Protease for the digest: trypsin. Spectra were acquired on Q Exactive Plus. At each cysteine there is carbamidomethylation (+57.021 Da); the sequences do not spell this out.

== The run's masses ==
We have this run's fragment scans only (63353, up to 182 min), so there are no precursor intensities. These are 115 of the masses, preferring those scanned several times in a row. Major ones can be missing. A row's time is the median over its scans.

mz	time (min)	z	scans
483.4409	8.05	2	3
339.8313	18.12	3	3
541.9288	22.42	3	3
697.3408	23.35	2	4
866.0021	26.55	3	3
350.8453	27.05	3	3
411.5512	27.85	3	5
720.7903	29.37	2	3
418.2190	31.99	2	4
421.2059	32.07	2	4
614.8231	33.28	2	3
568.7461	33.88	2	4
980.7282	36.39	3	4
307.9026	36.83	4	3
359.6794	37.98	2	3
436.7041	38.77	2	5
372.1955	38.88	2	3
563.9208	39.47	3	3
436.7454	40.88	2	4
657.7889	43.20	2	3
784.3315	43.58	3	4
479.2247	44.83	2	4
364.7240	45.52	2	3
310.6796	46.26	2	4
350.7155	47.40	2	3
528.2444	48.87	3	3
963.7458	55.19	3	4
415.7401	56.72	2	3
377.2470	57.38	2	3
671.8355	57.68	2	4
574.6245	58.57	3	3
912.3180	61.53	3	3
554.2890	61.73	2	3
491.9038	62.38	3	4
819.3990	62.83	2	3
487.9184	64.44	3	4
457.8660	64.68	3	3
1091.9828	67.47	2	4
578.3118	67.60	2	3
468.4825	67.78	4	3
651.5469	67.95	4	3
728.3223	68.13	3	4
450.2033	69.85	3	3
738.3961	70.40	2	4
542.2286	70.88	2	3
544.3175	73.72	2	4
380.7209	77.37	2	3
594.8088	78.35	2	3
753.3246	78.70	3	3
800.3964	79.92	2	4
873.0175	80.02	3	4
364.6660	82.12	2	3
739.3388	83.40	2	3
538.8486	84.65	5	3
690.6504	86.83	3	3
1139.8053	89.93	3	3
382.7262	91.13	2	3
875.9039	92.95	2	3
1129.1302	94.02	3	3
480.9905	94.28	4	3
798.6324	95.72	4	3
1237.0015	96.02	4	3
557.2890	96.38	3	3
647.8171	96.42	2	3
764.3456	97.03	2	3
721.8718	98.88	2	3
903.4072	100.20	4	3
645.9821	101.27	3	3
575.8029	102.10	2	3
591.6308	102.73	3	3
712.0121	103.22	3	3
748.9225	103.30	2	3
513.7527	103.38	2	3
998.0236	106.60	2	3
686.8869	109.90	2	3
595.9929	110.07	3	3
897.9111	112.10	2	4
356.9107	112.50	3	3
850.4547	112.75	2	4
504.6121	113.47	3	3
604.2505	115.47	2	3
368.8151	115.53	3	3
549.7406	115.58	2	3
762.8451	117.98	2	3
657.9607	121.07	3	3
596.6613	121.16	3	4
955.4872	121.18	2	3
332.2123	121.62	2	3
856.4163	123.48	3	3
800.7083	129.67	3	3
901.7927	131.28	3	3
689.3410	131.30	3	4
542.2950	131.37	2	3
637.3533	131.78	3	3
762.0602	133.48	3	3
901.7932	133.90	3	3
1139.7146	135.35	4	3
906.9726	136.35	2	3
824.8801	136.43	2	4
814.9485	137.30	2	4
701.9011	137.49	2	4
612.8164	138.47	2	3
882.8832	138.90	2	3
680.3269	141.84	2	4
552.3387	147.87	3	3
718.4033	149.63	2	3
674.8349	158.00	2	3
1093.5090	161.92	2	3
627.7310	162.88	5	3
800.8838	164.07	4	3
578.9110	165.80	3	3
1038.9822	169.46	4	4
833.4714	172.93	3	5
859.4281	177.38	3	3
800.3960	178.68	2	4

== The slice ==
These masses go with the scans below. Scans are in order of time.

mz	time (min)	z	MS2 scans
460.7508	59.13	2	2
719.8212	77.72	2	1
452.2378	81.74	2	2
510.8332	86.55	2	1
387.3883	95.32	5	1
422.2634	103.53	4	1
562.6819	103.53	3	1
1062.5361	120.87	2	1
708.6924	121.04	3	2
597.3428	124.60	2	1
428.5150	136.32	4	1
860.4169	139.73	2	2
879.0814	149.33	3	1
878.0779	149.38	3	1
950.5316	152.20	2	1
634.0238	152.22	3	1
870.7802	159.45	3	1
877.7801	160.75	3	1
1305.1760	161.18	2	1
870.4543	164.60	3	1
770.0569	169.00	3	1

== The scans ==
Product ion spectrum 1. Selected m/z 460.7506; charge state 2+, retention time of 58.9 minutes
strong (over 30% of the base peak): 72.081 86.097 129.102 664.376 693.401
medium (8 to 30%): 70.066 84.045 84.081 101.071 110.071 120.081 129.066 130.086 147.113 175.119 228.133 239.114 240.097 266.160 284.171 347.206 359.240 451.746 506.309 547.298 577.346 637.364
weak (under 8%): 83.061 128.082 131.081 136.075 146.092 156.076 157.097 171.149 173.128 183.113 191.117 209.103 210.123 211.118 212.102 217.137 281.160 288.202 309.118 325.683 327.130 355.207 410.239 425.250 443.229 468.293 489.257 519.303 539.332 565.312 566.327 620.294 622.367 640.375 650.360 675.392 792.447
Plausible peptides:
1) QQSAFALR (prob. 0.99)
Fragment annotation: 664.376 (y6); 86.097 (L/I immonium); 120.081 (F immonium); 506.309 (y4); 175.119 (y1); 451.746 (precursor-H2O++); 359.240 (y3); 240.097 (b2-NH3); 84.045 (Q-NH3 immonium); 101.071 (a1); 577.346 (y5); 239.114 (b2-H2O); 792.447 (y7); 288.202 (y2); 327.130 (b3-NH3)

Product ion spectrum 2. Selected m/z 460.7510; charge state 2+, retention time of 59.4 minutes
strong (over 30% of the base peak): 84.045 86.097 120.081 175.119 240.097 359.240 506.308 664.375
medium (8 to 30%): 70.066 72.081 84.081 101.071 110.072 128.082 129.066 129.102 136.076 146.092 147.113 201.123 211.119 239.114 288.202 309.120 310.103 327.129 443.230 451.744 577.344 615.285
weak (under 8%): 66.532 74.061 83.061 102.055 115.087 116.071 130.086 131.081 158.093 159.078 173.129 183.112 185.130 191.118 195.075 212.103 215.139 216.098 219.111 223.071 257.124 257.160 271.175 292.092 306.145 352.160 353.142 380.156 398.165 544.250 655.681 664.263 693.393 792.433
The same precursor as scan 1. Shared peaks include scan 1's y1, y2, y3, y4, y5, y6 and y7.
Plausible peptides:
1) QQSAFALR (prob. 0.99)
Fragment annotation: 664.375 (y6); 506.308 (y4); 175.119 (y1); 86.097 (L/I immonium); 120.081 (F immonium); 359.240 (y3); 240.097 (b2-NH3); 84.045 (Q-NH3 immonium); 577.344 (y5); 451.744 (precursor-H2O++); 239.114 (b2-H2O); 327.129 (b3-NH3); 288.202 (y2); 101.071 (a1); 615.285 (b6-H2O); 271.175 (y2-NH3); 398.165 (b4-NH3); 191.118 (int AF-CO); 544.250 (b5-H2O); 219.111 (int AF); 131.081 (int SA-CO); 158.093 (y1-NH3); 216.098 (int QS); 306.145 (int SAF); 792.433 (y7); 257.124 (b2); 159.078 (int SA); 185.130 (int AL)

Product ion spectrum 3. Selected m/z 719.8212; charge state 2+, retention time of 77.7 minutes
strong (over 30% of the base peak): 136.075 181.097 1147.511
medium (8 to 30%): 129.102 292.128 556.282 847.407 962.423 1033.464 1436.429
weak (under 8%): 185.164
Plausible peptides:
1) YQNADQYFYAR (prob. 0.99)
Fragment annotation: 136.075 (Y immonium); 1147.511 (y9); 292.128 (b2); 847.407 (y6); 1033.464 (y8); 962.423 (y7); 556.282 (y4)

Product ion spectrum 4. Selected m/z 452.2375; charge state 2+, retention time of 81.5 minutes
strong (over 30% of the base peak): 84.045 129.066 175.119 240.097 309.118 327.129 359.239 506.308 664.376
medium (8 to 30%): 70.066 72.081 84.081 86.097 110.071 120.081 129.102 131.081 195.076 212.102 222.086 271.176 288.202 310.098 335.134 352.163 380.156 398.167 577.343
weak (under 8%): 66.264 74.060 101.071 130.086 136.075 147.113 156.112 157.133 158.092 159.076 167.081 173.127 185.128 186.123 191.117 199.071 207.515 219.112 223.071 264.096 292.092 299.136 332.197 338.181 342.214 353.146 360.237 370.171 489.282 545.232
Compared with scan 1, the neutral mass is about 17.03 Da lighter. Recurring here: that scan's y1, y2, y3, y4, y5 and y6.
Plausible peptides:
1) [Gln->pyro-Glu]-QQSAFALR (prob. 0.99)
Fragment annotation: 506.308 (y4); 359.239 (y3); 664.376 (y6); 309.118 (b3-H2O); 240.097 (b2); 175.119 (y1); 327.129 (b3); 84.045 (a1); 86.097 (L/I immonium); 288.202 (y2); 577.343 (y5); 120.081 (F immonium); 380.156 (b4-H2O); 212.102 (a2); 131.081 (int SA-CO); 398.167 (b4); 271.176 (y2-NH3); 222.086 (b2-H2O); 158.092 (y1-NH3); 223.071 (b2-NH3); 370.171 (a4); 489.282 (y4-NH3); 219.112 (int AF); 159.076 (int SA); 342.214 (y3-NH3); 299.136 (a3); 185.128 (int AL); 191.117 (int AF-CO); 332.197 (int FAL); 157.133 (int AL-CO); 545.232 (b5); 101.071 (Q immonium)

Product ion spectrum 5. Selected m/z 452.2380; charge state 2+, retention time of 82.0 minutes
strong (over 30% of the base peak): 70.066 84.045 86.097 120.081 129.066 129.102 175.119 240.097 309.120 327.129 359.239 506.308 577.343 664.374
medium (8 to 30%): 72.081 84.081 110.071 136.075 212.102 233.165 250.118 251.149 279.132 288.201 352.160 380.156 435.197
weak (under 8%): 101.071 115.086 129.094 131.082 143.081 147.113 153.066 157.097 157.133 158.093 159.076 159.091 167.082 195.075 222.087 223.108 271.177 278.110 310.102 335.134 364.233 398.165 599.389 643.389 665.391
Same precursor as scan 4. Recurring here: scan 4's b3, b4, y1, y2, y3, y4, y5 and y6.
Plausible peptides:
1) [Gln->pyro-Glu]-QQSAFALR (prob. 0.99)
Fragment annotation: 506.308 (y4); 86.097 (L/I immonium); 175.119 (y1); 359.239 (y3); 664.374 (y6); 120.081 (F immonium); 84.045 (a1); 240.097 (b2); 309.120 (b3-H2O); 577.343 (y5); 327.129 (b3); 380.156 (b4-H2O); 288.201 (y2); 212.102 (a2); 310.102 (b3-NH3); 101.071 (Q immonium); 159.076 (int SA); 398.165 (b4); 271.177 (y2-NH3); 222.087 (b2-H2O); 158.093 (y1-NH3); 131.082 (int SA-CO)

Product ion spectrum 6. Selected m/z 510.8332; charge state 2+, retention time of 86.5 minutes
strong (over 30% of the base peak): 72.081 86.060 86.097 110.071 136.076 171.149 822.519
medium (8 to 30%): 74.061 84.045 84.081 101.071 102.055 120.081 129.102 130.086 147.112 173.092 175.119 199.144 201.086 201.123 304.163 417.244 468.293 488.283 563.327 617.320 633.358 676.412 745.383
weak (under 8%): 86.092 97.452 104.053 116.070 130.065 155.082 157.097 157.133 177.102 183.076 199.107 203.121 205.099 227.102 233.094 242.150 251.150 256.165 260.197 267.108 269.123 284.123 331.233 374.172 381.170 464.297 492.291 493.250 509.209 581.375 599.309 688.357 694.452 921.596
Plausible peptides:
1) VVGALLHALK (prob. 0.99)
Fragment annotation: 72.081 (V immonium); 171.149 (a2); 86.097 (L/I immonium); 110.071 (H immonium); 822.519 (y8); 129.102 (y1-H2O); 84.081 (K-NH3 immonium); 199.144 (b2); 147.112 (y1); 468.293 (y4); 130.086 (y1-NH3); 157.097 (int VG); 256.165 (b3); 331.233 (y3); 581.375 (y5); 260.197 (y2); 694.452 (y6); 251.150 (int LH); 921.596 (y9); 242.150 (int GAL)

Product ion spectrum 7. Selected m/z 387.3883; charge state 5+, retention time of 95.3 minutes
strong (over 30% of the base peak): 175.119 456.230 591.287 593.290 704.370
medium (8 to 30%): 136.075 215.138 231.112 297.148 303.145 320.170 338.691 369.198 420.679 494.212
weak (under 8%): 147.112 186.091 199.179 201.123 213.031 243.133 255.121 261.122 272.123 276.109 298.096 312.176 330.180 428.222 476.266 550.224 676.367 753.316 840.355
Plausible peptides:
1) YRVGDLLEFSCHSGHR (prob. 0.99)
Fragment annotation: 591.287 (b5); 704.370 (b6); 456.230 (y4); 175.119 (y1); 593.290 (y5); 303.145 (b2-NH3); 420.679 (y7++); 136.075 (Y immonium); 369.198 (y3); 494.212 (y8++); 215.138 (int LE-CO); 297.148 (y5++); 320.170 (b2); 753.316 (y6); 428.222 (int RVGD); 840.355 (y7); 243.133 (int LE); 272.123 (int VGD); 298.096 (int CH); 550.224 (y9-NH3++); 312.176 (y2); 476.266 (b4)

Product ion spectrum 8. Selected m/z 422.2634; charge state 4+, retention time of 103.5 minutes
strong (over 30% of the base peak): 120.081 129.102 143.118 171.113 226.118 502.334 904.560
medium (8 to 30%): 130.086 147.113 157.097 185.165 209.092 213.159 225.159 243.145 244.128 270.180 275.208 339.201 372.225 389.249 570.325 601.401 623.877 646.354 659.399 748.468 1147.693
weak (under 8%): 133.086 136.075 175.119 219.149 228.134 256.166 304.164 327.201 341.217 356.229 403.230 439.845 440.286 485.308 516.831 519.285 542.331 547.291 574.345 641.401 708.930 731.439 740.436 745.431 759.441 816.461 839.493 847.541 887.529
Plausible peptides:
1) VGLVAVDKGVFVLNKK (prob. 0.99)
Fragment annotation: 143.118 (int GL-CO); 129.102 (a2); 171.113 (int GL); 120.081 (F immonium); 502.334 (y4); 904.560 (y8); 748.468 (y6); 389.249 (y3); 659.399 (y12++); 275.208 (y2); 185.165 (int LV-CO); 244.128 (int DK); 270.180 (b3); 601.401 (y5); 147.113 (y1); 1147.693 (y10); 157.097 (b2); 130.086 (y1-NH3); 243.145 (int NK); 372.225 (y3-NH3); 623.877 (y11++); 213.159 (int LV); 440.286 (b5); 516.831 (y9++); 327.201 (int VLN); 228.134 (int LN); 304.164 (int GVF); 708.930 (y13++); 574.345 (y10++); 341.217 (int GLVA); 847.541 (y7); 403.230 (int GVFV); 887.529 (y8-NH3); 839.493 (b9); 731.439 (y6-NH3); 356.229 (int LNK); 485.308 (y4-NH3)

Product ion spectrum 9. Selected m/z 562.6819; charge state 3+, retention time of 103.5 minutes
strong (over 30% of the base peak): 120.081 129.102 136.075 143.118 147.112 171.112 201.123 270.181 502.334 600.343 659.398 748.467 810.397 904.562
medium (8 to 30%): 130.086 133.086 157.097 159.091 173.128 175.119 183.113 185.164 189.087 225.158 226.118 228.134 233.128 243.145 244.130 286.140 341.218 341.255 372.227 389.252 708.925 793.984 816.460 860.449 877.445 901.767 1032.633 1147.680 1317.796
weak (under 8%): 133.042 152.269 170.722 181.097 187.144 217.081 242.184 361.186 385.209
Same neutral mass as scan 8, in a different charge state and at about the same time. Recurring here: that scan's y1, y3, y4, y6, y8, y10, y12++ and y13++.
Plausible peptides:
1) VGLVAVDKGVFVLNKK (prob. 0.99)
Fragment annotation: 129.102 (a2); 120.081 (F immonium); 270.181 (b3); 904.562 (y8); 748.467 (y6); 147.112 (y1); 171.112 (int GL); 502.334 (y4); 143.118 (int GL-CO); 659.398 (y12++); 793.984 (y15++); 157.097 (b2); 1147.680 (y10); 130.086 (y1-NH3); 708.925 (y13++); 341.218 (int GLVA); 228.134 (int LN); 244.130 (int DK); 1317.796 (y12); 389.252 (y3); 372.227 (y3-NH3); 286.140 (int AVD); 243.145 (int NK); 385.209 (int VAVD); 242.184 (a3)

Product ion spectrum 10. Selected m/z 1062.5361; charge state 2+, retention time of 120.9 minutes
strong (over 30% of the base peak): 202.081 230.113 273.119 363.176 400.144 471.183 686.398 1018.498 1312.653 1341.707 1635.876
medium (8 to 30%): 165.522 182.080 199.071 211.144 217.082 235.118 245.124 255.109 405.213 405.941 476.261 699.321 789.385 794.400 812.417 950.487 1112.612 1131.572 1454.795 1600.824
Plausible peptides:
1) SGGASEPLLPHQPSLETQLY (prob. 0.90)
Fragment annotation: 1635.876 (y14); 471.183 (b6-H2O); 1312.653 (y11); 230.113 (int TQ); 202.081 (b3); 686.398 (int PLLPHQ); 273.119 (b4); 363.176 (int PHQ); 794.400 (b9-H2O); 211.144 (int PL); 812.417 (b9); 1600.824 (b16); 199.071 (int SE-H2O); 235.118 (int PH); 950.487 (y8); 245.124 (a4); 182.080 (y1); 699.321 (b8); 405.213 (y3-H2O); 476.261 (int LPHQ); 255.109 (b4-H2O); 217.082 (int SE)

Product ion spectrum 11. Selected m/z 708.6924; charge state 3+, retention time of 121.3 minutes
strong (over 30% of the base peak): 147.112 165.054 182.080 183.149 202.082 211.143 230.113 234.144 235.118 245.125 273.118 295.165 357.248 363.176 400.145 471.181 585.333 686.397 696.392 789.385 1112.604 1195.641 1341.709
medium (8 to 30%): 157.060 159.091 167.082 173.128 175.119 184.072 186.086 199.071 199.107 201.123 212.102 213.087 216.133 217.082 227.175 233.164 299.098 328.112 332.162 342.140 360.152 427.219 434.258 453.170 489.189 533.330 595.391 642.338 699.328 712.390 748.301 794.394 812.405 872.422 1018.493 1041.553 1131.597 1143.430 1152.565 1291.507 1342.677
The same neutral mass as scan 10, in a different charge state and at about the same time. Shared peaks include scan 10's b3, b4, b8, b9 and y1.
Plausible peptides:
1) SGGASEPLLPHQPSLETQLY (prob. 0.90)
Fragment annotation: 202.082 (b3); 182.080 (y1); 471.181 (b6-H2O); 295.165 (y2); 686.397 (int PLLPHQ); 363.176 (int PHQ); 273.118 (b4); 245.125 (a4); 812.405 (b9); 489.189 (b6); 184.072 (b3-H2O); 342.140 (b5-H2O); 699.328 (b8); 186.086 (int GGA); 794.394 (b9-H2O); 427.219 (int SEPL); 360.152 (b5)

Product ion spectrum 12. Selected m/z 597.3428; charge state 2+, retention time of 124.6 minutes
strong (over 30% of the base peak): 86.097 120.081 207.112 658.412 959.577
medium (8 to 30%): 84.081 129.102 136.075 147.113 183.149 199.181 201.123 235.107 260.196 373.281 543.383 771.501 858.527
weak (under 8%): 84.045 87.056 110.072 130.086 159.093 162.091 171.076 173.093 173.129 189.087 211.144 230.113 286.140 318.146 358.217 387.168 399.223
Plausible peptides:
1) SFTSLN[Deamidated]GLLLK (prob. 0.99)
Fragment annotation: 207.112 (a2); 86.097 (L/I immonium); 658.412 (y6); 120.081 (F immonium); 959.577 (y9); 235.107 (b2); 858.527 (y8); 771.501 (y7); 147.113 (y1); 84.081 (K-NH3 immonium); 201.123 (int SL); 260.196 (y2); 129.102 (y1-H2O); 373.281 (y3); 543.383 (y5); 399.223 (int LN[Deamidated]GL); 286.140 (int LN[Deamidated]G); 130.086 (y1-NH3); 173.129 (int SL-CO); 171.076 (int TS-H2O); 189.087 (int TS); 318.146 (b3-H2O)

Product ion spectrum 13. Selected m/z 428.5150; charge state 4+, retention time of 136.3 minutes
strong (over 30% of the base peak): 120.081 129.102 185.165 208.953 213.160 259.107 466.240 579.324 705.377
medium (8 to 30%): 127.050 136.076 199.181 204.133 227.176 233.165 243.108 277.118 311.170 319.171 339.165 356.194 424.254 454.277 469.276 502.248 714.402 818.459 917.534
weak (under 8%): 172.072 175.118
Plausible peptides: no confident match

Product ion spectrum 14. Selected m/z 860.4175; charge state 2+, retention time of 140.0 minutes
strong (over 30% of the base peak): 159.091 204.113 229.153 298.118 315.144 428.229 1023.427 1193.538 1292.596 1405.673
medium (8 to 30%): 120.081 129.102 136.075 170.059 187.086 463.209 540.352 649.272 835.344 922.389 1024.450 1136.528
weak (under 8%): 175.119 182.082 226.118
Plausible peptides:
1) WQLVGITSWGEGCAR (prob. 0.99)
Fragment annotation: 1193.538 (y11); 315.144 (b2); 1292.596 (y12); 159.091 (W immonium); 1023.427 (y9); 1405.673 (y13); 298.118 (b2-NH3); 428.229 (b3); 649.272 (y6); 922.389 (y8); 835.344 (y7); 463.209 (y4); 1136.528 (y10); 175.119 (y1)

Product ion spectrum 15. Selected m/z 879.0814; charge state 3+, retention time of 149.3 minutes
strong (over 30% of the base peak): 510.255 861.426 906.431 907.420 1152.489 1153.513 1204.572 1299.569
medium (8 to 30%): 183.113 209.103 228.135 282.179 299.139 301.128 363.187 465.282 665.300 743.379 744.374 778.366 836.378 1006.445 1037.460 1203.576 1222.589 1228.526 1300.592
Plausible peptides:
1) LIHTYDYIDSIAN[Deamidated]NYYYFSEK with an M+2 precursor (prob. 0.45)
2) LIHTYDYIDSIANN[Deamidated]YYYFSEK with an M+2 precursor (prob. 0.30)
3) LIHTYDYIDSIANNYYYFSEK with an M+3 precursor (prob. 0.10)
Fragment annotation (first sequence): 906.431 (b7); 1204.572 (b10-H2O iso1); 1299.569 (y10); 510.255 (y4); 836.378 (y6); 1228.526 (y9); 1203.576 (b10-H2O); 363.187 (y3); 743.379 (b6); 465.282 (b4)

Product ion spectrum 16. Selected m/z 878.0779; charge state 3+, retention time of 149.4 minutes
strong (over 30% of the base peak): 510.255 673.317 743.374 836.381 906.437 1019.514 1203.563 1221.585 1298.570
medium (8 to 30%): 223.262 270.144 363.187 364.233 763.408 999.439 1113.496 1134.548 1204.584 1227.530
Plausible peptides:
1) LIHTYDYIDSIANNYYYFSEK (prob. 0.99)
Fragment annotation: 906.437 (b7); 1298.570 (y10); 836.381 (y6); 673.317 (y5); 1221.585 (b10); 1203.563 (b10-H2O); 510.255 (y4); 743.374 (b6); 1019.514 (b8); 1134.548 (b9); 363.187 (y3); 999.439 (y7); 1227.530 (y9); 1113.496 (y8); 364.233 (b3)

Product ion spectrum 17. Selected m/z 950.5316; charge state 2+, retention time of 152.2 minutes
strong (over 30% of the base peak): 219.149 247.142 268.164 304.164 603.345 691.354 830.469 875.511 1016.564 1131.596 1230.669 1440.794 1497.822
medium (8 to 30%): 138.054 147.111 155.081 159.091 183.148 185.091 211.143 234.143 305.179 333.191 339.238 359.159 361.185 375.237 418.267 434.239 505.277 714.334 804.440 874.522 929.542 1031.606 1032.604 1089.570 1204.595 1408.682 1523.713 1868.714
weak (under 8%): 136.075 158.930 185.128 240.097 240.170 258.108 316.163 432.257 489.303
Plausible peptides:
1) VFGVGPLVDSVNINALASK (prob. 0.99)
Fragment annotation: 1131.596 (y11); 1497.822 (y15); 304.164 (b3); 1230.669 (y12); 1016.564 (y10); 247.142 (b2); 219.149 (a2); 830.469 (y8); 603.345 (y6); 1440.794 (y14); 268.164 (int GPL); 211.143 (int PL); 155.081 (int GP); 147.111 (y1); 361.185 (int FGVG); 418.267 (y4); 183.148 (int PL-CO); 929.542 (y9); 305.179 (y3); 234.143 (y2); 489.303 (y5); 185.128 (int AL)

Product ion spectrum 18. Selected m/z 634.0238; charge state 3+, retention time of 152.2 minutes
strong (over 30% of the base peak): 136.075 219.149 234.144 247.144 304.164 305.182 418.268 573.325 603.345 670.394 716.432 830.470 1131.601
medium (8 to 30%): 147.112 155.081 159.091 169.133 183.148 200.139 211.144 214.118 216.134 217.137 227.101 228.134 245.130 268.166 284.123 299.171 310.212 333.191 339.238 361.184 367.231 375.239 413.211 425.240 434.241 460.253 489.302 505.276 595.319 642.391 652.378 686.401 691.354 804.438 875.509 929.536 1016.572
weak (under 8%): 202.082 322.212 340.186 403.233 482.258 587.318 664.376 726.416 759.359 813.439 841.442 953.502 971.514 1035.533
The same neutral mass as scan 17, in a different charge state and at about the same time. Shared peaks include scan 17's y3, y4, y5, y6, y8, y9, y10 and y11.
Plausible peptides:
1) VFGVGPLVDSVNINALASK (prob. 0.99)
Fragment annotation: 830.470 (y8); 219.149 (a2); 603.345 (y6); 304.164 (b3); 1131.601 (y11); 247.144 (b2); 670.394 (b7); 418.268 (y4); 716.432 (y7); 305.182 (y3); 234.144 (y2); 211.144 (int PL); 268.166 (int GPL); 228.134 (int NI); 425.240 (int PLVD); 299.171 (int INA); 183.148 (int PL-CO); 367.231 (int VGPL); 375.239 (a4); 1016.572 (y10); 460.253 (b5); 652.378 (b7-H2O); 489.302 (y5); 642.391 (a7); 413.211 (int NINA); 155.081 (int GP); 929.536 (y9); 200.139 (int NI-CO); 147.112 (y1); 361.184 (int FGVG); 310.212 (int PLV); 216.134 (y2-H2O); 214.118 (int VN); 813.439 (y8-NH3); 953.502 (b10-H2O); 403.233 (b4); 971.514 (b10)

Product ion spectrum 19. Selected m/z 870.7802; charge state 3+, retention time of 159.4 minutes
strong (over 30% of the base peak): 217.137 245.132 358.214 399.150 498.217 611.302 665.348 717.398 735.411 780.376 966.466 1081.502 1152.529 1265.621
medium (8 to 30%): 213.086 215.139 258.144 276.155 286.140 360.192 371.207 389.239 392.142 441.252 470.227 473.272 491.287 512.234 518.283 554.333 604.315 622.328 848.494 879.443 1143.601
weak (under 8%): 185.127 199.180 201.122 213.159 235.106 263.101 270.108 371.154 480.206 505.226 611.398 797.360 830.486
Plausible peptides:
1) MLIYTILPDGEVIADSVN[Deamidated]FEIEK (prob. 0.99)
Fragment annotation: 780.376 (y6); 1152.529 (y10); 665.348 (y5); 245.132 (b2); 1081.502 (y9); 217.137 (a2); 717.398 (b6-H2O); 399.150 (int PDGE); 966.466 (y8); 498.217 (int PDGEV); 358.214 (b3); 735.411 (b6); 611.302 (int PDGEVI); 1265.621 (y11); 258.144 (y2-H2O); 879.443 (y7); 389.239 (y3); 604.315 (b5-H2O); 518.283 (y4); 622.328 (b5); 276.155 (y2); 392.142 (int N[Deamidated]FE); 848.494 (b7); 213.086 (int PD); 286.140 (int GEV); 215.139 (int TI); 491.287 (int LIYT); 830.486 (b7-H2O); 270.108 (int PDG); 213.159 (int VI); 505.226 (int N[Deamidated]FEI); 185.127 (int IA); 263.101 (int N[Deamidated]F); 235.106 (int N[Deamidated]F-CO)

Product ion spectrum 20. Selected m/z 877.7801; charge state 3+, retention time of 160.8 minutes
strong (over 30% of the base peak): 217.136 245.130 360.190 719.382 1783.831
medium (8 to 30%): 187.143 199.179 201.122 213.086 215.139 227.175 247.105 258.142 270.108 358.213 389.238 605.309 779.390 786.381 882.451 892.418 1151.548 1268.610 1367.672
Plausible peptides:
1) MLIYTILPDGEVIADSVNFEIEK, carrying a sodium ion in place of a proton (+21.982 Da) at an undetermined site (prob. 0.40)
2) something else (prob. 0.60)
Fragment annotation: 245.130 (b2); 217.136 (a2); 1783.831 (y16); 213.086 (int PD); 1367.672 (b12); 892.418 (y16++); 1268.610 (b11); 258.142 (y2-H2O); 389.238 (y3); 187.143 (int TI-CO); 1151.548 (y10); 270.108 (int PDG); 215.139 (int TI); 227.175 (int LI); 779.390 (y6); 358.213 (b3); 786.381 (y14++); 199.179 (int LI-CO)

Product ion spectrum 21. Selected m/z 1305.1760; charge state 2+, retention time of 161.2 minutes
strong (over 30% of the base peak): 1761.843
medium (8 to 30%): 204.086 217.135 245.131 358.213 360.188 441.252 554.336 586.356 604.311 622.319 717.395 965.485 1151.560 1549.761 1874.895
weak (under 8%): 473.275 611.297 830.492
Against scan 19, this peptide measures about 0.98 Da lighter. Recurring here: that scan's b2, b3 and b5. Shifted by that mass: scan 19's y8 to 965.485, y10 to 1151.560.
Plausible peptides:
1) MLIYTILPDGEVIADSVNFEIEK (prob. 0.90)
Fragment annotation: 1761.843 (y16); 604.311 (b5-H2O); 717.395 (b6-H2O); 1874.895 (y17); 358.213 (b3); 245.131 (b2); 1151.560 (y10); 965.485 (y8); 1549.761 (y14); 622.319 (b5); 217.135 (a2); 611.297 (int PDGEVI)

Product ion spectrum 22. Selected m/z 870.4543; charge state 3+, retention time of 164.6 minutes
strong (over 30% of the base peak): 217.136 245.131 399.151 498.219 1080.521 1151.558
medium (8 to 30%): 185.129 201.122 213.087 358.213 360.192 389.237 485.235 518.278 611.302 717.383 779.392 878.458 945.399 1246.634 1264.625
Same neutral mass as scan 21, at another charge, but 3 min later. The peaks in common include that scan's b2, b3 and y10.
Plausible peptides:
1) MLIYTILPDGEVIADSVNFEIEK (prob. 0.90)
Fragment annotation: 1151.558 (y10); 245.131 (b2); 217.136 (a2); 1080.521 (y9); 399.151 (int PDGE); 498.219 (int PDGEV); 1264.625 (y11); 358.213 (b3); 611.302 (int PDGEVI); 779.392 (y6); 1246.634 (b11); 213.087 (int PD); 518.278 (y4); 878.458 (y7); 389.237 (y3); 185.129 (int IA)

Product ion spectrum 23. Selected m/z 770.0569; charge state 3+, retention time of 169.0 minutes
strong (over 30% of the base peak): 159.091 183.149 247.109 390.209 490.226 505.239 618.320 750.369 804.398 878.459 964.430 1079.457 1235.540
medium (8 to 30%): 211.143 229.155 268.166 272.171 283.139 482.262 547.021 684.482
Plausible peptides:
1) LDFNLFLPLGVDCWIDNTR (prob. 0.90)
Fragment annotation: 1235.540 (y10); 1079.457 (y8); 964.430 (y7); 618.320 (y5); 159.091 (W immonium); 390.209 (y3); 505.239 (y4); 183.149 (int LP-CO); 804.398 (y6); 490.226 (b4); 211.143 (int LP); 268.166 (int PLG); 482.262 (int PLGVD)

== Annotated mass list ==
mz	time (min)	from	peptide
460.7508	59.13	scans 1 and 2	QQSAFALR
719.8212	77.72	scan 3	YQNADQYFYAR
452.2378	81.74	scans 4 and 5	[Gln->pyro-Glu]-QQSAFALR
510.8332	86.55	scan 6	VVGALLHALK
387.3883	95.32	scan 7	YRVGDLLEFSCHSGHR
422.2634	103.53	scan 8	VGLVAVDKGVFVLNKK
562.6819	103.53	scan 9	VGLVAVDKGVFVLNKK
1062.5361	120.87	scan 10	SGGASEPLLPHQPSLETQLY
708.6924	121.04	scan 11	SGGASEPLLPHQPSLETQLY
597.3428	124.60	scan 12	SFTSLN[Deamidated]GLLLK
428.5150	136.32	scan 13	no label
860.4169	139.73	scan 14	WQLVGITSWGEGCAR
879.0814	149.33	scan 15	LIHTYDYIDSIAN[Deamidated]NYYYFSEK with an M+2 precursor (uncertain)
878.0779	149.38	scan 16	LIHTYDYIDSIANNYYYFSEK
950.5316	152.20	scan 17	VFGVGPLVDSVNINALASK
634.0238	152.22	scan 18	VFGVGPLVDSVNINALASK
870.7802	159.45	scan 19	MLIYTILPDGEVIADSVN[Deamidated]FEIEK
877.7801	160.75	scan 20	MLIYTILPDGEVIADSVNFEIEK with a sodium ion in place of a proton (+21.982 Da) (unlocalised) (only a guess)
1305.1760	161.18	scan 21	MLIYTILPDGEVIADSVNFEIEK
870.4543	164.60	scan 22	MLIYTILPDGEVIADSVNFEIEK
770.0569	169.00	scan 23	LDFNLFLPLGVDCWIDNTR